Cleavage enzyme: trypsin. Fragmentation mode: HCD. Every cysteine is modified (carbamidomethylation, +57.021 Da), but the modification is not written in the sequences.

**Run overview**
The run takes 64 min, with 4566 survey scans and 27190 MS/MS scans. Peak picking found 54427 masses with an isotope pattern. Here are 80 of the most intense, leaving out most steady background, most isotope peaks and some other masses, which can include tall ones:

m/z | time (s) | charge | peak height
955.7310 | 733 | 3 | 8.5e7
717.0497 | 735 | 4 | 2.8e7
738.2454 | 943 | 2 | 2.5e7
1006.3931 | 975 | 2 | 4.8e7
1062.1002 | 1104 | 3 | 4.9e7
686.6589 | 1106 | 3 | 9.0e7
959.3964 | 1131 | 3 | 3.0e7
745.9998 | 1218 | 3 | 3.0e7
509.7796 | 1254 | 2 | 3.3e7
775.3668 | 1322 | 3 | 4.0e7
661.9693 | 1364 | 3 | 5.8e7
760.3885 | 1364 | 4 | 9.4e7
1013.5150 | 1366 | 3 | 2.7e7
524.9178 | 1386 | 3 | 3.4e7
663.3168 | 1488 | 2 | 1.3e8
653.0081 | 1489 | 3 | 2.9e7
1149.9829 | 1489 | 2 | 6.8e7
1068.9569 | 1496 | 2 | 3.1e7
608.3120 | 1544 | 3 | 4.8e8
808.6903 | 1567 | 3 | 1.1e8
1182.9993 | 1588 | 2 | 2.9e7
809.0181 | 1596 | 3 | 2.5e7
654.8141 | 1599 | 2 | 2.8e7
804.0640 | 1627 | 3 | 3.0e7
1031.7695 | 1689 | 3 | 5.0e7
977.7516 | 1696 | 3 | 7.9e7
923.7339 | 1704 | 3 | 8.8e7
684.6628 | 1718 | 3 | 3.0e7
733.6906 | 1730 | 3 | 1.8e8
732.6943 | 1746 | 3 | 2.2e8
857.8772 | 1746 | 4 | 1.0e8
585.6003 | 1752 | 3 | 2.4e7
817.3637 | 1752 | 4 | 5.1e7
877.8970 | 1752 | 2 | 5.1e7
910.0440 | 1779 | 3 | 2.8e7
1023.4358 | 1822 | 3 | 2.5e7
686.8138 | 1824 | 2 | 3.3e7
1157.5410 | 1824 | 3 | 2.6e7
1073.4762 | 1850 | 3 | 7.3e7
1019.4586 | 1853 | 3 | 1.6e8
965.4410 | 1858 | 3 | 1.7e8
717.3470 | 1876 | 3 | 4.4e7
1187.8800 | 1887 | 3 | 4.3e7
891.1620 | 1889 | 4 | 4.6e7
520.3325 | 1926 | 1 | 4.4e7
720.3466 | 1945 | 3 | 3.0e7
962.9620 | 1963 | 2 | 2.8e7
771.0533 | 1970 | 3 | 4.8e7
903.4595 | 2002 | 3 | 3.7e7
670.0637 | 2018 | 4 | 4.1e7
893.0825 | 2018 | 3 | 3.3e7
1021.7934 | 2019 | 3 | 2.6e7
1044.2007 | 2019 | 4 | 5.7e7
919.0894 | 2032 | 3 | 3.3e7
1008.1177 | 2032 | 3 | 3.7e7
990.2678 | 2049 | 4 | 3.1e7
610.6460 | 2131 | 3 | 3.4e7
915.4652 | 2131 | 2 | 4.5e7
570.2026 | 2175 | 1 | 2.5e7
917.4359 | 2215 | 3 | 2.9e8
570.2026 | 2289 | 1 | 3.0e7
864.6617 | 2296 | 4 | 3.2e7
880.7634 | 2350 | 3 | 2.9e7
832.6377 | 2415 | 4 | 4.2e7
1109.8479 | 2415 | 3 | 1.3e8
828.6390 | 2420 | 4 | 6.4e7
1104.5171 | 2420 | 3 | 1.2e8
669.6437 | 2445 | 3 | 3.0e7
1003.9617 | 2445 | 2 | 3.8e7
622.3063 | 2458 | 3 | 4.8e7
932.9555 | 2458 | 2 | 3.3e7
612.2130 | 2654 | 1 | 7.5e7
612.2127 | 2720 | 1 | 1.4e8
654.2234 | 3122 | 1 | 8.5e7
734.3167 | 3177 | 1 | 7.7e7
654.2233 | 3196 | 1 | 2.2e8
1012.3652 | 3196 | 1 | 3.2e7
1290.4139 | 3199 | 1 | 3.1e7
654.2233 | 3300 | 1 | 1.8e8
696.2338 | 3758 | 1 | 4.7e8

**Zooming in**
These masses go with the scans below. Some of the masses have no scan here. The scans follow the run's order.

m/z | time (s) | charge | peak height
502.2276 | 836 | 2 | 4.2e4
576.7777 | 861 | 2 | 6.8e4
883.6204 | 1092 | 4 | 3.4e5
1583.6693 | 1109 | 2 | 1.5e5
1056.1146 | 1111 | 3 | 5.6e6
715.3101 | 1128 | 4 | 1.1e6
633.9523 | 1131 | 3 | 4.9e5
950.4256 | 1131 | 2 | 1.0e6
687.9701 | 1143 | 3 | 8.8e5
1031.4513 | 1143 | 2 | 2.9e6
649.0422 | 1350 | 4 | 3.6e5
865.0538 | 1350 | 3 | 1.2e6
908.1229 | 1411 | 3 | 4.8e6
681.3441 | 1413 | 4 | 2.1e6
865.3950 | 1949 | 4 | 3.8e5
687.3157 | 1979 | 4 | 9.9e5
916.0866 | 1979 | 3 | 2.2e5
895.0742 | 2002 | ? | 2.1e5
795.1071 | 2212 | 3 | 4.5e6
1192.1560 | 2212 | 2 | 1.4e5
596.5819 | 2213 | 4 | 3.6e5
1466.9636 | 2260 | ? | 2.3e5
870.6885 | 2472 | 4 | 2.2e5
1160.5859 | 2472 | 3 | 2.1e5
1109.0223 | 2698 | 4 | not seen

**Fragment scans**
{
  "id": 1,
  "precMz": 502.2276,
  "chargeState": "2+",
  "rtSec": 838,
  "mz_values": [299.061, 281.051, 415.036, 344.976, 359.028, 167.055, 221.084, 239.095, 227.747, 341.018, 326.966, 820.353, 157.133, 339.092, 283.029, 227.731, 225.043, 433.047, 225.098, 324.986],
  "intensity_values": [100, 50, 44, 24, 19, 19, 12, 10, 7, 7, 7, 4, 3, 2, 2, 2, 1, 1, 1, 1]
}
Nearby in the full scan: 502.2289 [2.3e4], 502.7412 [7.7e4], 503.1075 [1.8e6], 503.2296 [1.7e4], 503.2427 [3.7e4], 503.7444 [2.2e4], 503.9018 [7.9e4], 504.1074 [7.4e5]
Identified fragments: -
Candidate: DLAQYDAAH
Confidence in the match: long shot, 35%

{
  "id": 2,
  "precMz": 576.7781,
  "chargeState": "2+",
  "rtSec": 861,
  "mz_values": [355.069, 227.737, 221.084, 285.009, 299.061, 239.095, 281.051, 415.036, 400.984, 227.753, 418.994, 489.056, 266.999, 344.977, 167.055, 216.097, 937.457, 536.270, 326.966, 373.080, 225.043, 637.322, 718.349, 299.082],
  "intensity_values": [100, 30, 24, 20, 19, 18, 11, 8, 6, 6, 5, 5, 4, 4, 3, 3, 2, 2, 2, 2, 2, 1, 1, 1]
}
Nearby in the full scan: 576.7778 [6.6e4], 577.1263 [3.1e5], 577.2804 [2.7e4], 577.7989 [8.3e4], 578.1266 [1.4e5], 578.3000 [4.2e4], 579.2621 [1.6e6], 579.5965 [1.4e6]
Identified fragments: 536.27 [y(6)]; 937.46 [y(10)]; 216.10 [b(2) +SQ]
Candidate: SQNSSISGTSGK
Confidence in the match: toss-up, 60%

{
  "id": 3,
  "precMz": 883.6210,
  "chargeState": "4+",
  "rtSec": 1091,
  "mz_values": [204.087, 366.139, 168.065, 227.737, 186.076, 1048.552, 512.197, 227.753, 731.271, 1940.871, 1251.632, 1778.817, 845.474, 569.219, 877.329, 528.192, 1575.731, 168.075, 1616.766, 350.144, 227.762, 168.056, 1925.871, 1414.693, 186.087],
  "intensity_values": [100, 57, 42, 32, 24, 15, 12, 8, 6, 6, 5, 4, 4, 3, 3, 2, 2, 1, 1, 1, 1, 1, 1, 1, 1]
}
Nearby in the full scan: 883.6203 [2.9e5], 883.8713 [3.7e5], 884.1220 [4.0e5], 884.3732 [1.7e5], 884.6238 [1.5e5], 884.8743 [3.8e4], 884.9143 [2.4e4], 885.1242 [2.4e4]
Identified fragments: -
Candidate: no confident match

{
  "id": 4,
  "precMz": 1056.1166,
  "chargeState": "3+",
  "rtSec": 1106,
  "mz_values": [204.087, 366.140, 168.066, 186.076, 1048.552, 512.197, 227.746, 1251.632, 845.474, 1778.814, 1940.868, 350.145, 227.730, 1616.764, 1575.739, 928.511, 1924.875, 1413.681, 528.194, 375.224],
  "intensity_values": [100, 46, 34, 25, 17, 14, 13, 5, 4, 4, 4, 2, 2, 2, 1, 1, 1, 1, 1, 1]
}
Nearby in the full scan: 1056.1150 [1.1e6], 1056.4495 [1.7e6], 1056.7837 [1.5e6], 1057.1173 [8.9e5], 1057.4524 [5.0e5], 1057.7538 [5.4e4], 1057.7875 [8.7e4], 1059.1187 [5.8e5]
Identified fragments: -
Candidate: no reliable match

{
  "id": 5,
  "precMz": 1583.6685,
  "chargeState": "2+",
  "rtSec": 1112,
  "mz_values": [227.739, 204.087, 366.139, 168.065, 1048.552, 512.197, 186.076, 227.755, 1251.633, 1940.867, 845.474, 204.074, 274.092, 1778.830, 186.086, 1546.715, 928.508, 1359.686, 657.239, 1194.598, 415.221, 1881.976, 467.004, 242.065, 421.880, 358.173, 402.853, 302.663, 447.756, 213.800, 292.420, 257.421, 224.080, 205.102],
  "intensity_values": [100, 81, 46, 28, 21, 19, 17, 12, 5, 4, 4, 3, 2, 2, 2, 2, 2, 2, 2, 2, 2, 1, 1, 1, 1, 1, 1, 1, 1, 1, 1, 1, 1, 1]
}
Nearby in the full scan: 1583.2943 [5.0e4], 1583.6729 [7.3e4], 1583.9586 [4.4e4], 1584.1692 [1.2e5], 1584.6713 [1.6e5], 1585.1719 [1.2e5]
Identified fragments: 186.09 [b(2) +AN]; 358.17 [b(4) +AT]; 168.07 [oxonium HexNAc-2H2O]; 186.08 [oxonium HexNAc-H2O]; 204.09 [oxonium HexNAc]; 366.14 [oxonium HexHexNAc]; 512.20 [oxonium HexHexNAcFuc]; 845.47 [Y0]; 1048.55 [Y1]; 1194.60 [Y1+Fuc]; 1251.63 [Y2]; 415.22 [internal-ATIE]
Candidate: ANATIEVK, glycosylated (about 2321 Da of glycan, composition uncertain)
Confidence in the match: very likely, 90%

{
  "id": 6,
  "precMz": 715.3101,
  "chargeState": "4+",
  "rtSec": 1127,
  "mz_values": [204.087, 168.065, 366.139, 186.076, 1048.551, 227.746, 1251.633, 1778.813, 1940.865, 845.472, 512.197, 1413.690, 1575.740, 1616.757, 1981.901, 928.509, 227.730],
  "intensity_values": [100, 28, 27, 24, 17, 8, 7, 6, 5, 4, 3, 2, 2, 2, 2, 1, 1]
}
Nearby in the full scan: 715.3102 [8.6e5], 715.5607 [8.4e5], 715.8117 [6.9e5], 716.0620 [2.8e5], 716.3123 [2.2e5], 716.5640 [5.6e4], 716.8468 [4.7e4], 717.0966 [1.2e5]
Identified fragments: -
Candidate: no reliable match

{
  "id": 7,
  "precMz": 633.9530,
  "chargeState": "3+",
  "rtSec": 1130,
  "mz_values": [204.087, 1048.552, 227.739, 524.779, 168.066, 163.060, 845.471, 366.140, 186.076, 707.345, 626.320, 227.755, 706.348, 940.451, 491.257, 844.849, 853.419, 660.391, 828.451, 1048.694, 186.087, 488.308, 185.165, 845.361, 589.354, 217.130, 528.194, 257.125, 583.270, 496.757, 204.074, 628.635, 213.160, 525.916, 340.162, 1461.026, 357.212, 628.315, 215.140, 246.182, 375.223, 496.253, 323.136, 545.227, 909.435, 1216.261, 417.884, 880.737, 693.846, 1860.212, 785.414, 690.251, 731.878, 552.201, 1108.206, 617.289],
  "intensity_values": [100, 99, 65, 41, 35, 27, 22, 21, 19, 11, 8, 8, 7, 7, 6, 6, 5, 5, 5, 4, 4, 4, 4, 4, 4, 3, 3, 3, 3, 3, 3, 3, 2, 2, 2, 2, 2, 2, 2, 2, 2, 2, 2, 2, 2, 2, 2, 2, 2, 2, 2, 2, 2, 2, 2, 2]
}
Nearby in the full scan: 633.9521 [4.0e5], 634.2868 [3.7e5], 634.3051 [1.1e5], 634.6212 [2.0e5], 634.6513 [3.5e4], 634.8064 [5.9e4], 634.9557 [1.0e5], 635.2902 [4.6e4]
Identified fragments: 246.18 [y(2) +VK]; 375.22 [y(3) +E]; 488.31 [y(4) +I]; 589.35 [y(5) +T]; 660.39 [y(6) +A]; 186.09 [b(2) +AN]; 257.13 [b(3) +A]; 357.21 [y(3)-H2O]; 340.16 [b(4)-H2O]; 583.27 [b(6)-NH3]; 168.07 [oxonium HexNAc-2H2O]; 186.08 [oxonium HexNAc-H2O]; 204.09 [oxonium HexNAc]; 366.14 [oxonium HexHexNAc]; 417.88 [Y2+++]; 524.78 [Y1++]; 525.92 [Y4+++]; 528.19 [oxonium Hex2HexNAc]; 626.32 [Y2++]; 707.35 [Y3++]; 845.47 [Y0]; 1048.55 [Y1]; 215.14 [internal-TI]
Candidate: AN(HexNAc2Hex4)ATIEVK
Confidence in the match: very likely, 90%

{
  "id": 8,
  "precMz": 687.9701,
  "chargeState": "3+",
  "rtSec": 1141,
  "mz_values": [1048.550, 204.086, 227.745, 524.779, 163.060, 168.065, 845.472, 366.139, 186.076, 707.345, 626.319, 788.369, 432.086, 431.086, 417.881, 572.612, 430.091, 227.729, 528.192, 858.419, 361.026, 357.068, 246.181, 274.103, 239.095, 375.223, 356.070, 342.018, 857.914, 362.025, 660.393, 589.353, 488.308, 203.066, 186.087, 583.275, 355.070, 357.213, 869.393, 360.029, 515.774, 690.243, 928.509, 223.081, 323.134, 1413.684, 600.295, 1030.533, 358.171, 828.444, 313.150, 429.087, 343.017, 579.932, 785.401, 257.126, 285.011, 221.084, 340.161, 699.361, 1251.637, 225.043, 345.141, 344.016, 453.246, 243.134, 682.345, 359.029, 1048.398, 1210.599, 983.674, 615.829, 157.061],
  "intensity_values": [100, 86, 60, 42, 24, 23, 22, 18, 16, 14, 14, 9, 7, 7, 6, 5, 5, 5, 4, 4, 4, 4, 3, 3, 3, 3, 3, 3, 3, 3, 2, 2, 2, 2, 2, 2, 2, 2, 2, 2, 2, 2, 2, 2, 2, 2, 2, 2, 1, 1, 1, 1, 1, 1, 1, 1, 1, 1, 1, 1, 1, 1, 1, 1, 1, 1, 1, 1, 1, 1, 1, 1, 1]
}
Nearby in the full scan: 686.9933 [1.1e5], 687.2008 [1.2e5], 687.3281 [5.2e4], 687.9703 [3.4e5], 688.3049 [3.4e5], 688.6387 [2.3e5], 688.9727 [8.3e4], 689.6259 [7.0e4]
Identified fragments: 246.18 [y(2) +VK]; 375.22 [y(3) +E]; 488.31 [y(4) +I]; 589.35 [y(5) +T]; 660.39 [y(6) +A]; 186.09 [b(2) +AN]; 257.13 [b(3) +A]; 358.17 [b(4) +T]; 600.30 [b(6) +IE]; 699.36 [b(7) +V]; 357.21 [y(3)-H2O]; 340.16 [b(4)-H2O]; 453.25 [b(5)-H2O]; 583.28 [b(6)-NH3]; 682.35 [b(7)-NH3]; 168.07 [oxonium HexNAc-2H2O]; 186.08 [oxonium HexNAc-H2O]; 204.09 [oxonium HexNAc]; 366.14 [oxonium HexHexNAc]; 417.88 [Y2+++]; 524.78 [Y1++]; 528.19 [oxonium Hex2HexNAc]; 579.93 [Y5+++]; 626.32 [Y2++]; 707.35 [Y3++]; 788.37 [Y4++]; 845.47 [Y0]; 869.39 [Y5++]; 1048.55 [Y1]; 1251.64 [Y2]; 1413.68 [Y3]; 243.13 [internal-IE]
Candidate: AN(HexNAc2Hex5)ATIEVK
Confidence in the match: very likely, 90%

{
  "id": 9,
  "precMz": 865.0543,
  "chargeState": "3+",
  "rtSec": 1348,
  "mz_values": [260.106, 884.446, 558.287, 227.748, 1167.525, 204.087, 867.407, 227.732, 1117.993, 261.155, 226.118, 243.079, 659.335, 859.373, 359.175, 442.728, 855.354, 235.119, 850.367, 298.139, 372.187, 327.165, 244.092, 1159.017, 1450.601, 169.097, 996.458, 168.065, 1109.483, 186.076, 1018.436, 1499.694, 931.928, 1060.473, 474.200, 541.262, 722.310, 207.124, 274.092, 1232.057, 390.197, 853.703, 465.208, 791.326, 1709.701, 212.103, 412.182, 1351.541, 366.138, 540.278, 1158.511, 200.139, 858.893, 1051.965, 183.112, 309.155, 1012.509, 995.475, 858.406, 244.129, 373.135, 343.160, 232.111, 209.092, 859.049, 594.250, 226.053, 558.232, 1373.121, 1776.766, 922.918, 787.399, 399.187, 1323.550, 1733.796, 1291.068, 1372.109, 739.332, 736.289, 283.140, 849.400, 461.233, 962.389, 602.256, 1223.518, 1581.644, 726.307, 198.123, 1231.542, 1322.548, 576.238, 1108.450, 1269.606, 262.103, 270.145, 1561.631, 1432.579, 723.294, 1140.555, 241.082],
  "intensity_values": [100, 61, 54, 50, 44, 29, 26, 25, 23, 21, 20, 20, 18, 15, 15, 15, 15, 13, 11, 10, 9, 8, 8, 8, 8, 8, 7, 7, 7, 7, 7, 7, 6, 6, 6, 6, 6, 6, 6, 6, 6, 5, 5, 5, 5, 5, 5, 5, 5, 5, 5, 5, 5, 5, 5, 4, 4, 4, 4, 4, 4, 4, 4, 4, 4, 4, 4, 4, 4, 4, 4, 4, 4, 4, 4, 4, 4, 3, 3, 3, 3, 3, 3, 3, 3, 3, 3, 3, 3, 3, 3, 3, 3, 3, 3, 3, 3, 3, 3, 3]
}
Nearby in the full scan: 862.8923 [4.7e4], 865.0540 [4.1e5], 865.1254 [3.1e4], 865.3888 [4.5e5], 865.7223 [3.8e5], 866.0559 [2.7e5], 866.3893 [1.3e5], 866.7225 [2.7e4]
Identified fragments: 261.16 [y(2) +NK]; 390.20 [y(3) +E]; 461.23 [y(4) +A]; 558.29 [y(5) +P]; 659.34 [y(6) +T]; 787.40 [y(7) +Q]; 884.45 [y(8) +P]; 442.73 [y(8)++]; 1012.51 [y(9) +Q]; 1140.56 [y(10) +Q]; 1269.61 [y(11) +E]; 1499.69 [y(13) +TE]; 1733.80 [y(15) +PH]; 867.41 [y(15)++]; 931.93 [y(16)++ +E]; 996.46 [y(17)++ +E]; 1060.47 [y(18)++ +Q]; 1117.99 [y(19)++ +D]; 1167.53 [y(20)++ +V]; 1231.54 [y(21)++ +Q]; 260.11 [b(2) +MQ]; 359.18 [b(3) +V]; 474.20 [b(4) +D]; 602.26 [b(5) +Q]; 1581.64 [b(13)]; 791.33 [b(13)++]; 1709.70 [b(14) +Q]; 855.35 [b(14)++]; 1018.44 [b(17)++ +PQT]; 244.13 [y(2)-NH3]; 372.19 [y(3)-H2O]; 540.28 [y(5)-H2O]; 541.26 [y(5)-NH3]; 995.48 [y(9)-NH3]; 858.41 [y(15)-H2O++]; 858.89 [y(15)-NH3++]; 922.92 [y(16)-H2O++]; 1051.97 [y(18)-NH3++]; 1109.48 [y(19)-NH3++]; 1159.02 [y(20)-NH3++]; 243.08 [b(2)-NH3]; 232.11 [a(2)]; 859.05 [precursor-H2O+++]; 859.37 [precursor-NH3+++]; 169.10 [internal-PA]; 198.12 [internal-QP-CO]; 207.12 [internal-PH-CO]; 226.12 [internal-QP]; 235.12 [internal-PH]; 244.09 [internal-DQ]; 270.15 [internal-TPA]; 298.14 [internal-PAE]; 309.16 [internal-PQT-H2O]; 327.17 [internal-PQT]; 343.16 [internal-QVD]; 373.14 [internal-DQE]; 399.19 [internal-TPAE]; 412.18 [internal-PAEN]; 465.21 [internal-EPHT]; 594.25 [internal-PHTEE]; 722.31 [internal-PHTEEQ]
Candidate: MQVDQEEPHTEEQQPQTPAENK
Confidence in the match: near certain, 99%

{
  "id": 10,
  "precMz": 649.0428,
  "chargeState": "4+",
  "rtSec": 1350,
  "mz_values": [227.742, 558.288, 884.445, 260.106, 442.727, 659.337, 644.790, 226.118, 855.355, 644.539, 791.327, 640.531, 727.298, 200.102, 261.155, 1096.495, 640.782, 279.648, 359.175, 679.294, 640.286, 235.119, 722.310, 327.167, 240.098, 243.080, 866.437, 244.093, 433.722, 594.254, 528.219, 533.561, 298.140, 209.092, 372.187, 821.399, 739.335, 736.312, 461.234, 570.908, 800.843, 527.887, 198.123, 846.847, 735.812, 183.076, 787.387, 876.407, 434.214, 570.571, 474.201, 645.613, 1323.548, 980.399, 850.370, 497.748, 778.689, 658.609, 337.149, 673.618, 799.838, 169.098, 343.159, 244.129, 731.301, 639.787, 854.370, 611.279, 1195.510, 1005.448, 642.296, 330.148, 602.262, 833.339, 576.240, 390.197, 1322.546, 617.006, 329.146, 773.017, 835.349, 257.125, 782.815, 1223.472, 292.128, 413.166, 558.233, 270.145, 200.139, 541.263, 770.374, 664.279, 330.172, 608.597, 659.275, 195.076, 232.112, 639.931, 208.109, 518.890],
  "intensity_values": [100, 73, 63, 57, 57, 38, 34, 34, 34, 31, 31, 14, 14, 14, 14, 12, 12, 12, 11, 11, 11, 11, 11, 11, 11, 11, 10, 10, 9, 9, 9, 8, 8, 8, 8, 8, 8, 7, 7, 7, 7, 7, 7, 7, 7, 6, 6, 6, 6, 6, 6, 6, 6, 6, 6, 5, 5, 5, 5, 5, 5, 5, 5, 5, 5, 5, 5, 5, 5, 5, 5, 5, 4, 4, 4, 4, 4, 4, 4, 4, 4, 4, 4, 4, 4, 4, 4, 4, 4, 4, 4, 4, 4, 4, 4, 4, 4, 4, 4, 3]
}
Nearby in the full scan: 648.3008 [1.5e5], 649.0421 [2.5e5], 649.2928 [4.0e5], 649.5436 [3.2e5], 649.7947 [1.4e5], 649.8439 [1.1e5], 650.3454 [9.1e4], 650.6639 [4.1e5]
Same neutral mass as scan 9, at another charge and at about the same time. Recurring here: scan 9's y(2), y(3), y(4), y(5), y(6), y(7), y(8) and y(8)++.
Identified fragments: 261.16 [y(2) +NK]; 390.20 [y(3) +E]; 461.23 [y(4) +A]; 558.29 [y(5) +P]; 279.65 [y(5)++]; 659.34 [y(6) +T]; 330.17 [y(6)++]; 787.39 [y(7) +Q]; 884.45 [y(8) +P]; 442.73 [y(8)++]; 778.69 [y(20)+++]; 260.11 [b(2) +MQ]; 359.18 [b(3) +V]; 474.20 [b(4) +D]; 602.26 [b(5) +Q]; 731.30 [b(6) +E]; 1195.51 [b(10)]; 727.30 [b(12)++ +EE]; 791.33 [b(13)++ +Q]; 855.36 [b(14)++ +Q]; 244.13 [y(2)-NH3]; 372.19 [y(3)-H2O]; 541.26 [y(5)-NH3]; 770.37 [y(7)-NH3]; 866.44 [y(8)-H2O]; 433.72 [y(8)-H2O++]; 434.21 [y(8)-NH3++]; 497.75 [y(9)-H2O++]; 243.08 [b(2)-NH3]; 782.82 [b(13)-NH3++]; 846.85 [b(14)-NH3++]; 232.11 [a(2)]; 644.54 [precursor-H2O++++]; 644.79 [precursor-NH3++++]; 169.10 [internal-PA]; 198.12 [internal-QP-CO]; 226.12 [internal-QP]; 235.12 [internal-PH]; 244.09 [internal-DQ]; 257.13 [internal-QQ]; 270.15 [internal-TPA]; 298.14 [internal-PAE]; 327.17 [internal-PQT]; 343.16 [internal-QVD]; 594.25 [internal-PHTEE]; 722.31 [internal-PHTEEQ]
Candidate: MQVDQEEPHTEEQQPQTPAENK
Confidence in the match: near certain, 99%

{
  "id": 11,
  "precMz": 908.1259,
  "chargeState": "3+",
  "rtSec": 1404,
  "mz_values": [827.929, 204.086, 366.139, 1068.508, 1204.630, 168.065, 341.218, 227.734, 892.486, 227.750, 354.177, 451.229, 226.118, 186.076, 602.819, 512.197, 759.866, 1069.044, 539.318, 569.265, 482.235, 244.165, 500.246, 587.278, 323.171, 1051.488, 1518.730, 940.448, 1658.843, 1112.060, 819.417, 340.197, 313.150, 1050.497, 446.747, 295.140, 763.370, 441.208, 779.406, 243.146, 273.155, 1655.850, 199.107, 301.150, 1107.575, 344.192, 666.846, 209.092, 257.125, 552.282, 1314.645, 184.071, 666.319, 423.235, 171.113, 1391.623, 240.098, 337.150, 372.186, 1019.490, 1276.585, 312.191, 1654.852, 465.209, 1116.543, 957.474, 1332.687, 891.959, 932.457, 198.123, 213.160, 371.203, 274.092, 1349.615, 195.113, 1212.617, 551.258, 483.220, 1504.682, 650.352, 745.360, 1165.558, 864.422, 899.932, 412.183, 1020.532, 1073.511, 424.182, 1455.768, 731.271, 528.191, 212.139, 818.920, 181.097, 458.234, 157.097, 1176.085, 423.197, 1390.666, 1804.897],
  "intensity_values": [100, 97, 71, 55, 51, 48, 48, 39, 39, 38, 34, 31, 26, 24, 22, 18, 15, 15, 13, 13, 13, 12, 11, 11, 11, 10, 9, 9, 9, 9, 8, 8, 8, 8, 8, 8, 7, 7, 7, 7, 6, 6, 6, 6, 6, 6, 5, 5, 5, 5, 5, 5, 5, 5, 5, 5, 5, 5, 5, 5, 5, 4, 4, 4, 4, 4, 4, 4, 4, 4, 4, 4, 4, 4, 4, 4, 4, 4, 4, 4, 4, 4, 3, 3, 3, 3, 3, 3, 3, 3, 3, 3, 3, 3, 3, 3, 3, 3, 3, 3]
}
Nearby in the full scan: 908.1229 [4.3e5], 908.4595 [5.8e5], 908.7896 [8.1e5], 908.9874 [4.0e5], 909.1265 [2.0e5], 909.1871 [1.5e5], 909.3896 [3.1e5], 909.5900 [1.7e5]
Identified fragments: 244.17 [y(2) +PK]; 341.22 [y(3) +P]; 171.11 [y(3)++]; 539.32 [y(5) +PT]; 892.49 [y(8) +PQQ]; 446.75 [y(8)++]; 1107.58 [y(10) +SQ]; 1204.63 [y(11) +P]; 602.82 [y(11)++]; 1332.69 [y(12) +Q]; 666.85 [y(12)++]; 779.41 [y(14)++ +PQ]; 1654.85 [y(15) +P]; 827.93 [y(15)++]; 891.96 [y(16)++ +Q]; 1112.06 [y(20)++]; 1176.09 [y(21)++ +Q]; 301.15 [b(4)]; 372.19 [b(5) +A]; 500.25 [b(6) +Q]; 587.28 [b(7) +S]; 940.45 [b(10) +PQQ]; 1068.51 [b(11) +Q]; 1165.56 [b(12) +P]; 1390.67 [b(14) +PQ]; 1518.73 [b(15) +Q]; 650.35 [y(6)-NH3]; 818.92 [y(15)-H2O++]; 819.42 [y(15)-NH3++]; 184.07 [b(3)-H2O]; 354.18 [b(5)-H2O]; 482.24 [b(6)-H2O]; 483.22 [b(6)-NH3]; 569.27 [b(7)-H2O]; 666.32 [b(8)-H2O]; 1050.50 [b(11)-H2O]; 1051.49 [b(11)-NH3]; 273.16 [a(4)]; 344.19 [a(5)]; 157.10 [internal-GV]; 181.10 [internal-PT-H2O]; 195.11 [internal-PP]; 198.12 [internal-PQ-CO]; 199.11 [internal-PT]; 226.12 [internal-PQ]; 257.13 [internal-QQ]; 295.14 [internal-QSP-H2O]; 313.15 [internal-QSP]; 323.17 [internal-QPP]; 441.21 [internal-QSPQ]; 451.23 [internal-QQPP]; 1655.85 [y(15) iso1]
Candidate: GSGVAQSPQQQPPQQPSQPQQPTPPK
Confidence in the match: near certain, 99%

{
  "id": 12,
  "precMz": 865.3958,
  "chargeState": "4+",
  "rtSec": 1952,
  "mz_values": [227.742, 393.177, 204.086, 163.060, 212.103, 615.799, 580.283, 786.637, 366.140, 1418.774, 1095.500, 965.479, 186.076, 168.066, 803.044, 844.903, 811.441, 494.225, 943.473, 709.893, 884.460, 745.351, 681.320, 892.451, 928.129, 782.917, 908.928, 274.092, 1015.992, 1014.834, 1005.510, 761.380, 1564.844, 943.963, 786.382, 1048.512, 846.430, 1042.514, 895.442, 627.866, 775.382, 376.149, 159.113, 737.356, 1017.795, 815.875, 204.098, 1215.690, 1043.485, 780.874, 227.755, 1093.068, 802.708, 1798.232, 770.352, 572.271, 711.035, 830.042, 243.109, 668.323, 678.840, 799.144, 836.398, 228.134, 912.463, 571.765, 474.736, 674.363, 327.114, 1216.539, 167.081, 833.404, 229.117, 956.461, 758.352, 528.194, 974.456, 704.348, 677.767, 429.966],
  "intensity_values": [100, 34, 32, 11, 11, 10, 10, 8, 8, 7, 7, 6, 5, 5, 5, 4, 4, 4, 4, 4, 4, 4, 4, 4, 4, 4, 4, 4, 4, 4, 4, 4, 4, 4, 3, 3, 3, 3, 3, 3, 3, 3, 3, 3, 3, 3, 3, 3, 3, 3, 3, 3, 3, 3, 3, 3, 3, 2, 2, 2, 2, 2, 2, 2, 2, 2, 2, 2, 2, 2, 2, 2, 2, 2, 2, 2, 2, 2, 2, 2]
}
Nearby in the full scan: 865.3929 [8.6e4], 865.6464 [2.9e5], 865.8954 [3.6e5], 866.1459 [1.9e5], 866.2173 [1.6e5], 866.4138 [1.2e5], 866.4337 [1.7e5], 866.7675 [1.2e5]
Identified fragments: 393.18 [y(3) +PNY]; 494.23 [y(4) +T]; 212.10 [b(2) +NP]; 704.35 [b(6)]; 775.38 [b(7) +A]; 846.43 [b(8) +A]; 580.28 [b(11)++ +QNA]; 615.80 [b(12)++ +A]; 681.32 [b(13)++ +M]; 745.35 [b(15)++ +GA]; 780.87 [b(16)++ +A]; 844.90 [b(17)++ +Q]; 908.93 [b(19)++ +GA]; 974.46 [b(20)++ +M]; 1095.50 [b(22)++ +NQ]; 376.15 [y(3)-NH3]; 758.35 [b(7)-NH3]; 956.46 [b(9)-H2O]; 571.77 [b(11)-NH3++]; 836.40 [b(17)-NH3++]; 572.27 [b(11)-NH3++ iso1]
Candidate: NPHVQQAAQNAAMGAAQGAMNQPQTQYSATPNY
Confidence in the match: very likely, 90%

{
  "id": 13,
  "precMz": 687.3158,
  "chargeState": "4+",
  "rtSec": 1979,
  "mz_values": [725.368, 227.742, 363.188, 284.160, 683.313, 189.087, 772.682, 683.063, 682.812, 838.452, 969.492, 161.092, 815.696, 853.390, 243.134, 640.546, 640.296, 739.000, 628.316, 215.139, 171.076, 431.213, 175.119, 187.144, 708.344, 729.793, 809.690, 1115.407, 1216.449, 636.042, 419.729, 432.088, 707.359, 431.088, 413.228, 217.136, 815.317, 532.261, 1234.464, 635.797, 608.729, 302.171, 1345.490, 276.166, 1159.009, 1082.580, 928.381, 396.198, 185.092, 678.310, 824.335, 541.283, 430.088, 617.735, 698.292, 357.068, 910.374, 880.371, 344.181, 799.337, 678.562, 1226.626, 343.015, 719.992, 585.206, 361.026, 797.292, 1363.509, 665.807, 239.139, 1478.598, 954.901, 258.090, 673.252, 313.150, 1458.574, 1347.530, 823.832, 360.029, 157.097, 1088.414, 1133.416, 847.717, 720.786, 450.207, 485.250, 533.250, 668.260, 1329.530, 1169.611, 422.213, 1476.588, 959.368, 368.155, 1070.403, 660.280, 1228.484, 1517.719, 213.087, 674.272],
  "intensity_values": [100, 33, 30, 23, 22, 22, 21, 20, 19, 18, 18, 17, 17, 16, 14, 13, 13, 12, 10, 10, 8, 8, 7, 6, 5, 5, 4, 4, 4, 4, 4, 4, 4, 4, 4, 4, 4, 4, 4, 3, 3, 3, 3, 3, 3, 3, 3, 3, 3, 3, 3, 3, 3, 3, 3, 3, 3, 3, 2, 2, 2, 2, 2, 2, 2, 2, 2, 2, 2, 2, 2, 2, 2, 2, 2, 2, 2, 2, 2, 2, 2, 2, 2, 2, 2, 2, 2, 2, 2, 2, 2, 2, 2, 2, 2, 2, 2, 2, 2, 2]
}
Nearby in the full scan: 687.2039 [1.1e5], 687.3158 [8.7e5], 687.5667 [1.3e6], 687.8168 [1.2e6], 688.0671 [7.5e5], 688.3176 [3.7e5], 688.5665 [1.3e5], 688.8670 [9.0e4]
Identified fragments: 175.12 [y(1) +R]; 276.17 [y(2) +T]; 413.23 [y(3) +H]; 541.28 [y(4) +Q]; 628.32 [y(5) +S]; 725.37 [y(6) +P]; 363.19 [y(6)++]; 838.45 [y(7) +L]; 419.73 [y(7)++]; 969.49 [y(8) +M]; 485.25 [y(8)++]; 1082.58 [y(9) +I]; 1169.61 [y(10) +S]; 1226.63 [y(11) +G]; 719.99 [y(18)+++]; 739.00 [y(19)+++ +G]; 772.68 [y(20)+++ +T]; 815.70 [y(21)+++ +E]; 853.39 [y(22)+++ +L]; 640.30 [y(22)++++]; 189.09 [b(2) +ST]; 302.17 [b(3) +L]; 431.21 [b(4) +E]; 532.26 [b(5) +T]; 954.90 [b(17)++]; 396.20 [y(3)-NH3]; 707.36 [y(6)-H2O]; 708.34 [y(6)-NH3]; 171.08 [b(2)-H2O]; 284.16 [b(3)-H2O]; 823.83 [b(15)-H2O++]; 880.37 [b(16)-H2O++]; 1159.01 [b(21)-NH3++]; 161.09 [a(2)]; 682.81 [precursor-H2O++++]; 683.06 [precursor-NH3++++]; 157.10 [internal-PS-CO]; 185.09 [internal-PS]; 187.14 [internal-TL-CO]; 215.14 [internal-TL]; 243.13 [internal-LE]; 313.15 [internal-PSQ]; 344.18 [internal-TLE]; 368.16 [internal-TEH]; 450.21 [internal-PSQH]; 640.55 [y(22)++++ iso1]; 683.31 [precursor-NH3++++ iso1]; 824.34 [b(15)-H2O++ iso1]
Candidate: STLETGCTEHICMGSIMLPSQHTR
Confidence in the match: near certain, 99%

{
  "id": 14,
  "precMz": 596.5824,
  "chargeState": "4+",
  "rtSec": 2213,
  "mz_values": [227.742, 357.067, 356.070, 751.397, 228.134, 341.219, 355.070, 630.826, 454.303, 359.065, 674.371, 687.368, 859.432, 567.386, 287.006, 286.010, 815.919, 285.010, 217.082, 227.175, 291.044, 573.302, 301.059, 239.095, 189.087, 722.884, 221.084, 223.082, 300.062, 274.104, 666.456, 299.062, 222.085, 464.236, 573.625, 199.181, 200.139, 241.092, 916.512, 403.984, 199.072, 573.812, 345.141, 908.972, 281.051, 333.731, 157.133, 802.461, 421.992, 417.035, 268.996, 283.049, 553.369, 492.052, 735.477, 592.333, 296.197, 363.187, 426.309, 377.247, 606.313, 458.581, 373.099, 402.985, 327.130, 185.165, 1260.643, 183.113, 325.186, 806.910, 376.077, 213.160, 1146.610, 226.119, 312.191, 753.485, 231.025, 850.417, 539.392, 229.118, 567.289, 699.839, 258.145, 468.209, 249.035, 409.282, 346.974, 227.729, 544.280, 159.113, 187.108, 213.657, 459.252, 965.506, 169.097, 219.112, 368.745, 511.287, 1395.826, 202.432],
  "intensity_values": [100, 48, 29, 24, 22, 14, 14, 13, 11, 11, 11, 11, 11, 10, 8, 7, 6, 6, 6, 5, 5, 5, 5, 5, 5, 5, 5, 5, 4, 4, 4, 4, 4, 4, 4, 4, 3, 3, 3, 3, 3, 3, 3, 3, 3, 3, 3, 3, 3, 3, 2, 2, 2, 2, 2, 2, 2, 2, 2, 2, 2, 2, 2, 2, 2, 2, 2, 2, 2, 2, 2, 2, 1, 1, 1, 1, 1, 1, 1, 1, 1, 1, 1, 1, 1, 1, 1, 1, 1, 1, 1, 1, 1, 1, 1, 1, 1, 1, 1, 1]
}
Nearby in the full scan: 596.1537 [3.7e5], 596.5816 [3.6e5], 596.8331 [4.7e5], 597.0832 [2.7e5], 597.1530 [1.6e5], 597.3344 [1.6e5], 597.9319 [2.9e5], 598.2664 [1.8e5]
Identified fragments: 363.19 [y(3) +SEK]; 464.24 [y(4) +T]; 674.37 [y(6) +PI]; 802.46 [y(7) +K]; 916.51 [y(8) +N]; 1260.64 [y(11) +DTQ]; 630.83 [y(11)++]; 687.37 [y(12)++ +I]; 458.58 [y(12)+++]; 722.88 [y(13)++ +A]; 751.40 [y(14)++ +G]; 815.92 [y(15)++ +E]; 544.28 [y(15)+++]; 859.43 [y(16)++ +S]; 908.97 [y(17)++ +V]; 606.31 [y(17)+++]; 965.51 [y(18)++ +I]; 228.13 [b(2) +LN]; 341.22 [b(3) +I]; 454.30 [b(4) +I]; 567.39 [b(5) +I]; 666.46 [b(6) +V]; 753.49 [b(7) +S]; 258.15 [y(2)-H2O]; 806.91 [y(15)-H2O++]; 735.48 [b(7)-H2O]; 200.14 [a(2)]; 426.31 [a(4)]; 539.39 [a(5)]; 274.10 [internal-SEG]; 312.19 [internal-PIT]; 327.13 [internal-DTQ-H2O]; 345.14 [internal-DTQ]
Candidate: LNIIIVSEGAIDTQNKPITSEK
Confidence in the match: near certain, 99%

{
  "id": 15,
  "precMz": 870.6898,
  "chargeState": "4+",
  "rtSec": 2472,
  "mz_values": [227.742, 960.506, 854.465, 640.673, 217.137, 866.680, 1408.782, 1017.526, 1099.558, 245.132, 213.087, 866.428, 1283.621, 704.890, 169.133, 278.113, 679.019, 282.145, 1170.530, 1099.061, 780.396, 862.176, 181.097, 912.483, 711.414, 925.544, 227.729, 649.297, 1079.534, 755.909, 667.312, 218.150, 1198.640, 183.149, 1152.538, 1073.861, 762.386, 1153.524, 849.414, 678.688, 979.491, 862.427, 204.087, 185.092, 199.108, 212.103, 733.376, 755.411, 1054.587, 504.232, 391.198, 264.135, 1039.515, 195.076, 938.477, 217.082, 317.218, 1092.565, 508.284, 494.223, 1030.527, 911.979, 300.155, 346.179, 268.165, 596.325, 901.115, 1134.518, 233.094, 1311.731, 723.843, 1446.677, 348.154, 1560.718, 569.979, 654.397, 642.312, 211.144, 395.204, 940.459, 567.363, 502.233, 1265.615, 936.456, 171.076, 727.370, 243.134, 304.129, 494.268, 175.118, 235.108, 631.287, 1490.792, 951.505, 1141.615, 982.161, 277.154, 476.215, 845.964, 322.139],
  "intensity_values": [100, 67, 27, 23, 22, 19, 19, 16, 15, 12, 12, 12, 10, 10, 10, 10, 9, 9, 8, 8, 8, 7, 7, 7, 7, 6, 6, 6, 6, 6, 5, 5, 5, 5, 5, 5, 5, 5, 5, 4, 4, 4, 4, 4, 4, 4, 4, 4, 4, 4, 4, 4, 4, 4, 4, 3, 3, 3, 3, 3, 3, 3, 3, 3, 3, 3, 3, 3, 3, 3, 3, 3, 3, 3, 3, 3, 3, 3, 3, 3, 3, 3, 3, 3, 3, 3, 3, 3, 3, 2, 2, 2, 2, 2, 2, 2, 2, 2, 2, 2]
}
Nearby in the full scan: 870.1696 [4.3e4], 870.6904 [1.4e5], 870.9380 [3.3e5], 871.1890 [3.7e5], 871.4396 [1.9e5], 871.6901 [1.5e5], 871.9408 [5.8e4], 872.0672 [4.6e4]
Identified fragments: 218.15 [y(2) +AK]; 317.22 [y(3) +V]; 567.36 [y(5) +HL]; 654.40 [y(6) +S]; 711.41 [y(7) +G]; 925.54 [y(9) +TL]; 1054.59 [y(10) +E]; 1141.62 [y(11) +S]; 1198.64 [y(12) +G]; 1311.73 [y(13) +L]; 1408.78 [y(14) +P]; 704.89 [y(14)++]; 755.41 [y(15)++ +T]; 854.47 [y(17)++ +PT]; 569.98 [y(17)+++]; 911.98 [y(18)++ +D]; 960.51 [y(19)++ +P]; 640.67 [y(19)+++]; 1017.53 [y(20)++ +N]; 678.69 [y(20)+++]; 1099.06 [y(21)++ +Y]; 938.48 [y(27)+++]; 245.13 [b(2) +IM]; 346.18 [b(3) +T]; 667.31 [b(6) +SSF]; 780.40 [b(7) +L]; 1170.53 [b(11)]; 1283.62 [b(12) +I]; 1446.68 [b(13) +Y]; 1560.72 [b(14) +N]; 951.51 [y(19)-H2O++]; 502.23 [b(5)-H2O]; 649.30 [b(6)-H2O]; 762.39 [b(7)-H2O]; 849.41 [b(8)-H2O]; 936.46 [b(9)-H2O]; 1265.62 [b(12)-H2O]; 217.14 [a(2)]; 866.43 [precursor-NH3++++]; 181.10 [internal-PT-H2O]; 183.15 [internal-PL-CO]; 185.09 [internal-PD-CO]; 199.11 [internal-PT]; 211.14 [internal-PL]; 212.10 [internal-NP]; 213.09 [internal-PD]; 217.08 [internal-SE]; 233.09 [internal-MT]; 235.11 [internal-SF]; 243.13 [internal-EI]; 268.17 [internal-PLG]; 277.15 [internal-IY]; 278.11 [internal-YN]; 282.15 [internal-PTT-H2O]; 300.16 [internal-PTT]; 304.13 [internal-SSF-H2O]; 322.14 [internal-SSF]; 391.20 [internal-IYN]; 395.20 [internal-LGSH]; 679.02 [y(20)+++ iso1]; 755.91 [y(15)++ iso1]; 866.68 [precursor-NH3++++ iso1]; 912.48 [y(18)++ iso1]; 1099.56 [y(21)++ iso1]
Candidate: IMTSSFLSSSEIYNPDPTTPLGSETLGSHLVAK
Confidence in the match: near certain, 99%

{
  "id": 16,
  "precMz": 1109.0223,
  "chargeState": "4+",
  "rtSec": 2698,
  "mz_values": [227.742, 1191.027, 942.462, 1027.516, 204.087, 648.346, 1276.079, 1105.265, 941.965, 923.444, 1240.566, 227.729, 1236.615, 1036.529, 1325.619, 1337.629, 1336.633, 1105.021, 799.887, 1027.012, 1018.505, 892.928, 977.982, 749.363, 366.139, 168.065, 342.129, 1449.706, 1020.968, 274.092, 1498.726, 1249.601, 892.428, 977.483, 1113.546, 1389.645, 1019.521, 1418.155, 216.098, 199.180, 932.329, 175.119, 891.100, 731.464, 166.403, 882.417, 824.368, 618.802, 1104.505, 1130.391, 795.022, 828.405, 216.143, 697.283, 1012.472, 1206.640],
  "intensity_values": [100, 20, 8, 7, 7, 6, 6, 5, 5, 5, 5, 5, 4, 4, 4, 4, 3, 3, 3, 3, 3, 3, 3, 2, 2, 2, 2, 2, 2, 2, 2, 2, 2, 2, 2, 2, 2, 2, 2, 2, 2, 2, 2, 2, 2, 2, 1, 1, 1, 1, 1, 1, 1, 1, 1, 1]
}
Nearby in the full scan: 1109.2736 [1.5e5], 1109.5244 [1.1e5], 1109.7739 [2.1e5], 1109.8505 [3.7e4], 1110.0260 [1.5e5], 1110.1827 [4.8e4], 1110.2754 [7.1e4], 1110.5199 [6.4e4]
Identified fragments: 175.12 [y(1) +R]; 648.35 [y(6)]; 1249.60 [y(11)]; 1336.63 [y(12) +S]; 1449.71 [y(13) +I]; 1191.03 [y(21)++]; 1240.57 [y(22)++ +V]; 1276.08 [y(23)++ +A]; 1325.62 [y(24)++ +V]; 1389.65 [y(25)++ +Q]; 1418.16 [y(26)++ +G]; 824.37 [b(7)]; 923.44 [b(8) +V]; 1036.53 [b(9) +L]; 1236.62 [b(11) +AE]; 618.80 [b(11)++]; 749.36 [b(13)++ +FN]; 799.89 [b(14)++ +T]; 828.41 [b(15)++ +G]; 892.43 [b(16)++ +Q]; 941.97 [b(17)++ +V]; 977.48 [b(18)++ +A]; 1027.01 [b(19)++ +V]; 1018.51 [b(9)-H2O]; 199.18 [a(2)]; 1104.51 [precursor-H2O++++]; 342.13 [internal-PED]; 892.93 [b(16)++ iso1]; 942.46 [b(17)++ iso1]; 977.98 [b(18)++ iso1]; 1027.52 [b(19)++ iso1]; 1337.63 [y(12) iso1]
Candidate: LLSEHEDVLAEFNTGQVAVPEDGSWMEISHTFTDYGPGVR
Confidence in the match: very likely, 90%

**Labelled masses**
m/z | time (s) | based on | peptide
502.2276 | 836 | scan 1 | DLAQYDAAH (only a guess)
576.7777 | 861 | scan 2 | SQNSSISGTSGK (uncertain)
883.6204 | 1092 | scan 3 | not assigned
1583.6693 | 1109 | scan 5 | ANATIEVK, glycosylated (about 2321 Da of glycan, composition uncertain)
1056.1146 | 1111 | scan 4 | not assigned
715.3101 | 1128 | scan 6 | not assigned
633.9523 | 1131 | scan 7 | AN(HexNAc2Hex4)ATIEVK
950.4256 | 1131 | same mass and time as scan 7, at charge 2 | AN(HexNAc2Hex4)ATIEVK
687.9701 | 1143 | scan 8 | AN(HexNAc2Hex5)ATIEVK
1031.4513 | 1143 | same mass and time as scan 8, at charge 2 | AN(HexNAc2Hex5)ATIEVK
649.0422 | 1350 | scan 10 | MQVDQEEPHTEEQQPQTPAENK
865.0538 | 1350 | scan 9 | MQVDQEEPHTEEQQPQTPAENK
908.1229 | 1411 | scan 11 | GSGVAQSPQQQPPQQPSQPQQPTPPK
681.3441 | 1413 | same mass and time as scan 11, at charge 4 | GSGVAQSPQQQPPQQPSQPQQPTPPK
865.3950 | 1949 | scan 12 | NPHVQQAAQNAAMGAAQGAMNQPQTQYSATPNY
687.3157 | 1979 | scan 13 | STLETGCTEHICMGSIMLPSQHTR
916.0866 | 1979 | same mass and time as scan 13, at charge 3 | STLETGCTEHICMGSIMLPSQHTR
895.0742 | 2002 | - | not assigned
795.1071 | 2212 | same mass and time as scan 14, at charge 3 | LNIIIVSEGAIDTQNKPITSEK
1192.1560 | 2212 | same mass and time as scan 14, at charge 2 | LNIIIVSEGAIDTQNKPITSEK
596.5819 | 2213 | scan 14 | LNIIIVSEGAIDTQNKPITSEK
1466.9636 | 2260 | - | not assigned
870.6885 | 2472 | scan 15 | IMTSSFLSSSEIYNPDPTTPLGSETLGSHLVAK
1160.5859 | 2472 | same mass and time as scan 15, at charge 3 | IMTSSFLSSSEIYNPDPTTPLGSETLGSHLVAK
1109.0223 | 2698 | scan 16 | LLSEHEDVLAEFNTGQVAVPEDGSWMEISHTFTDYGPGVR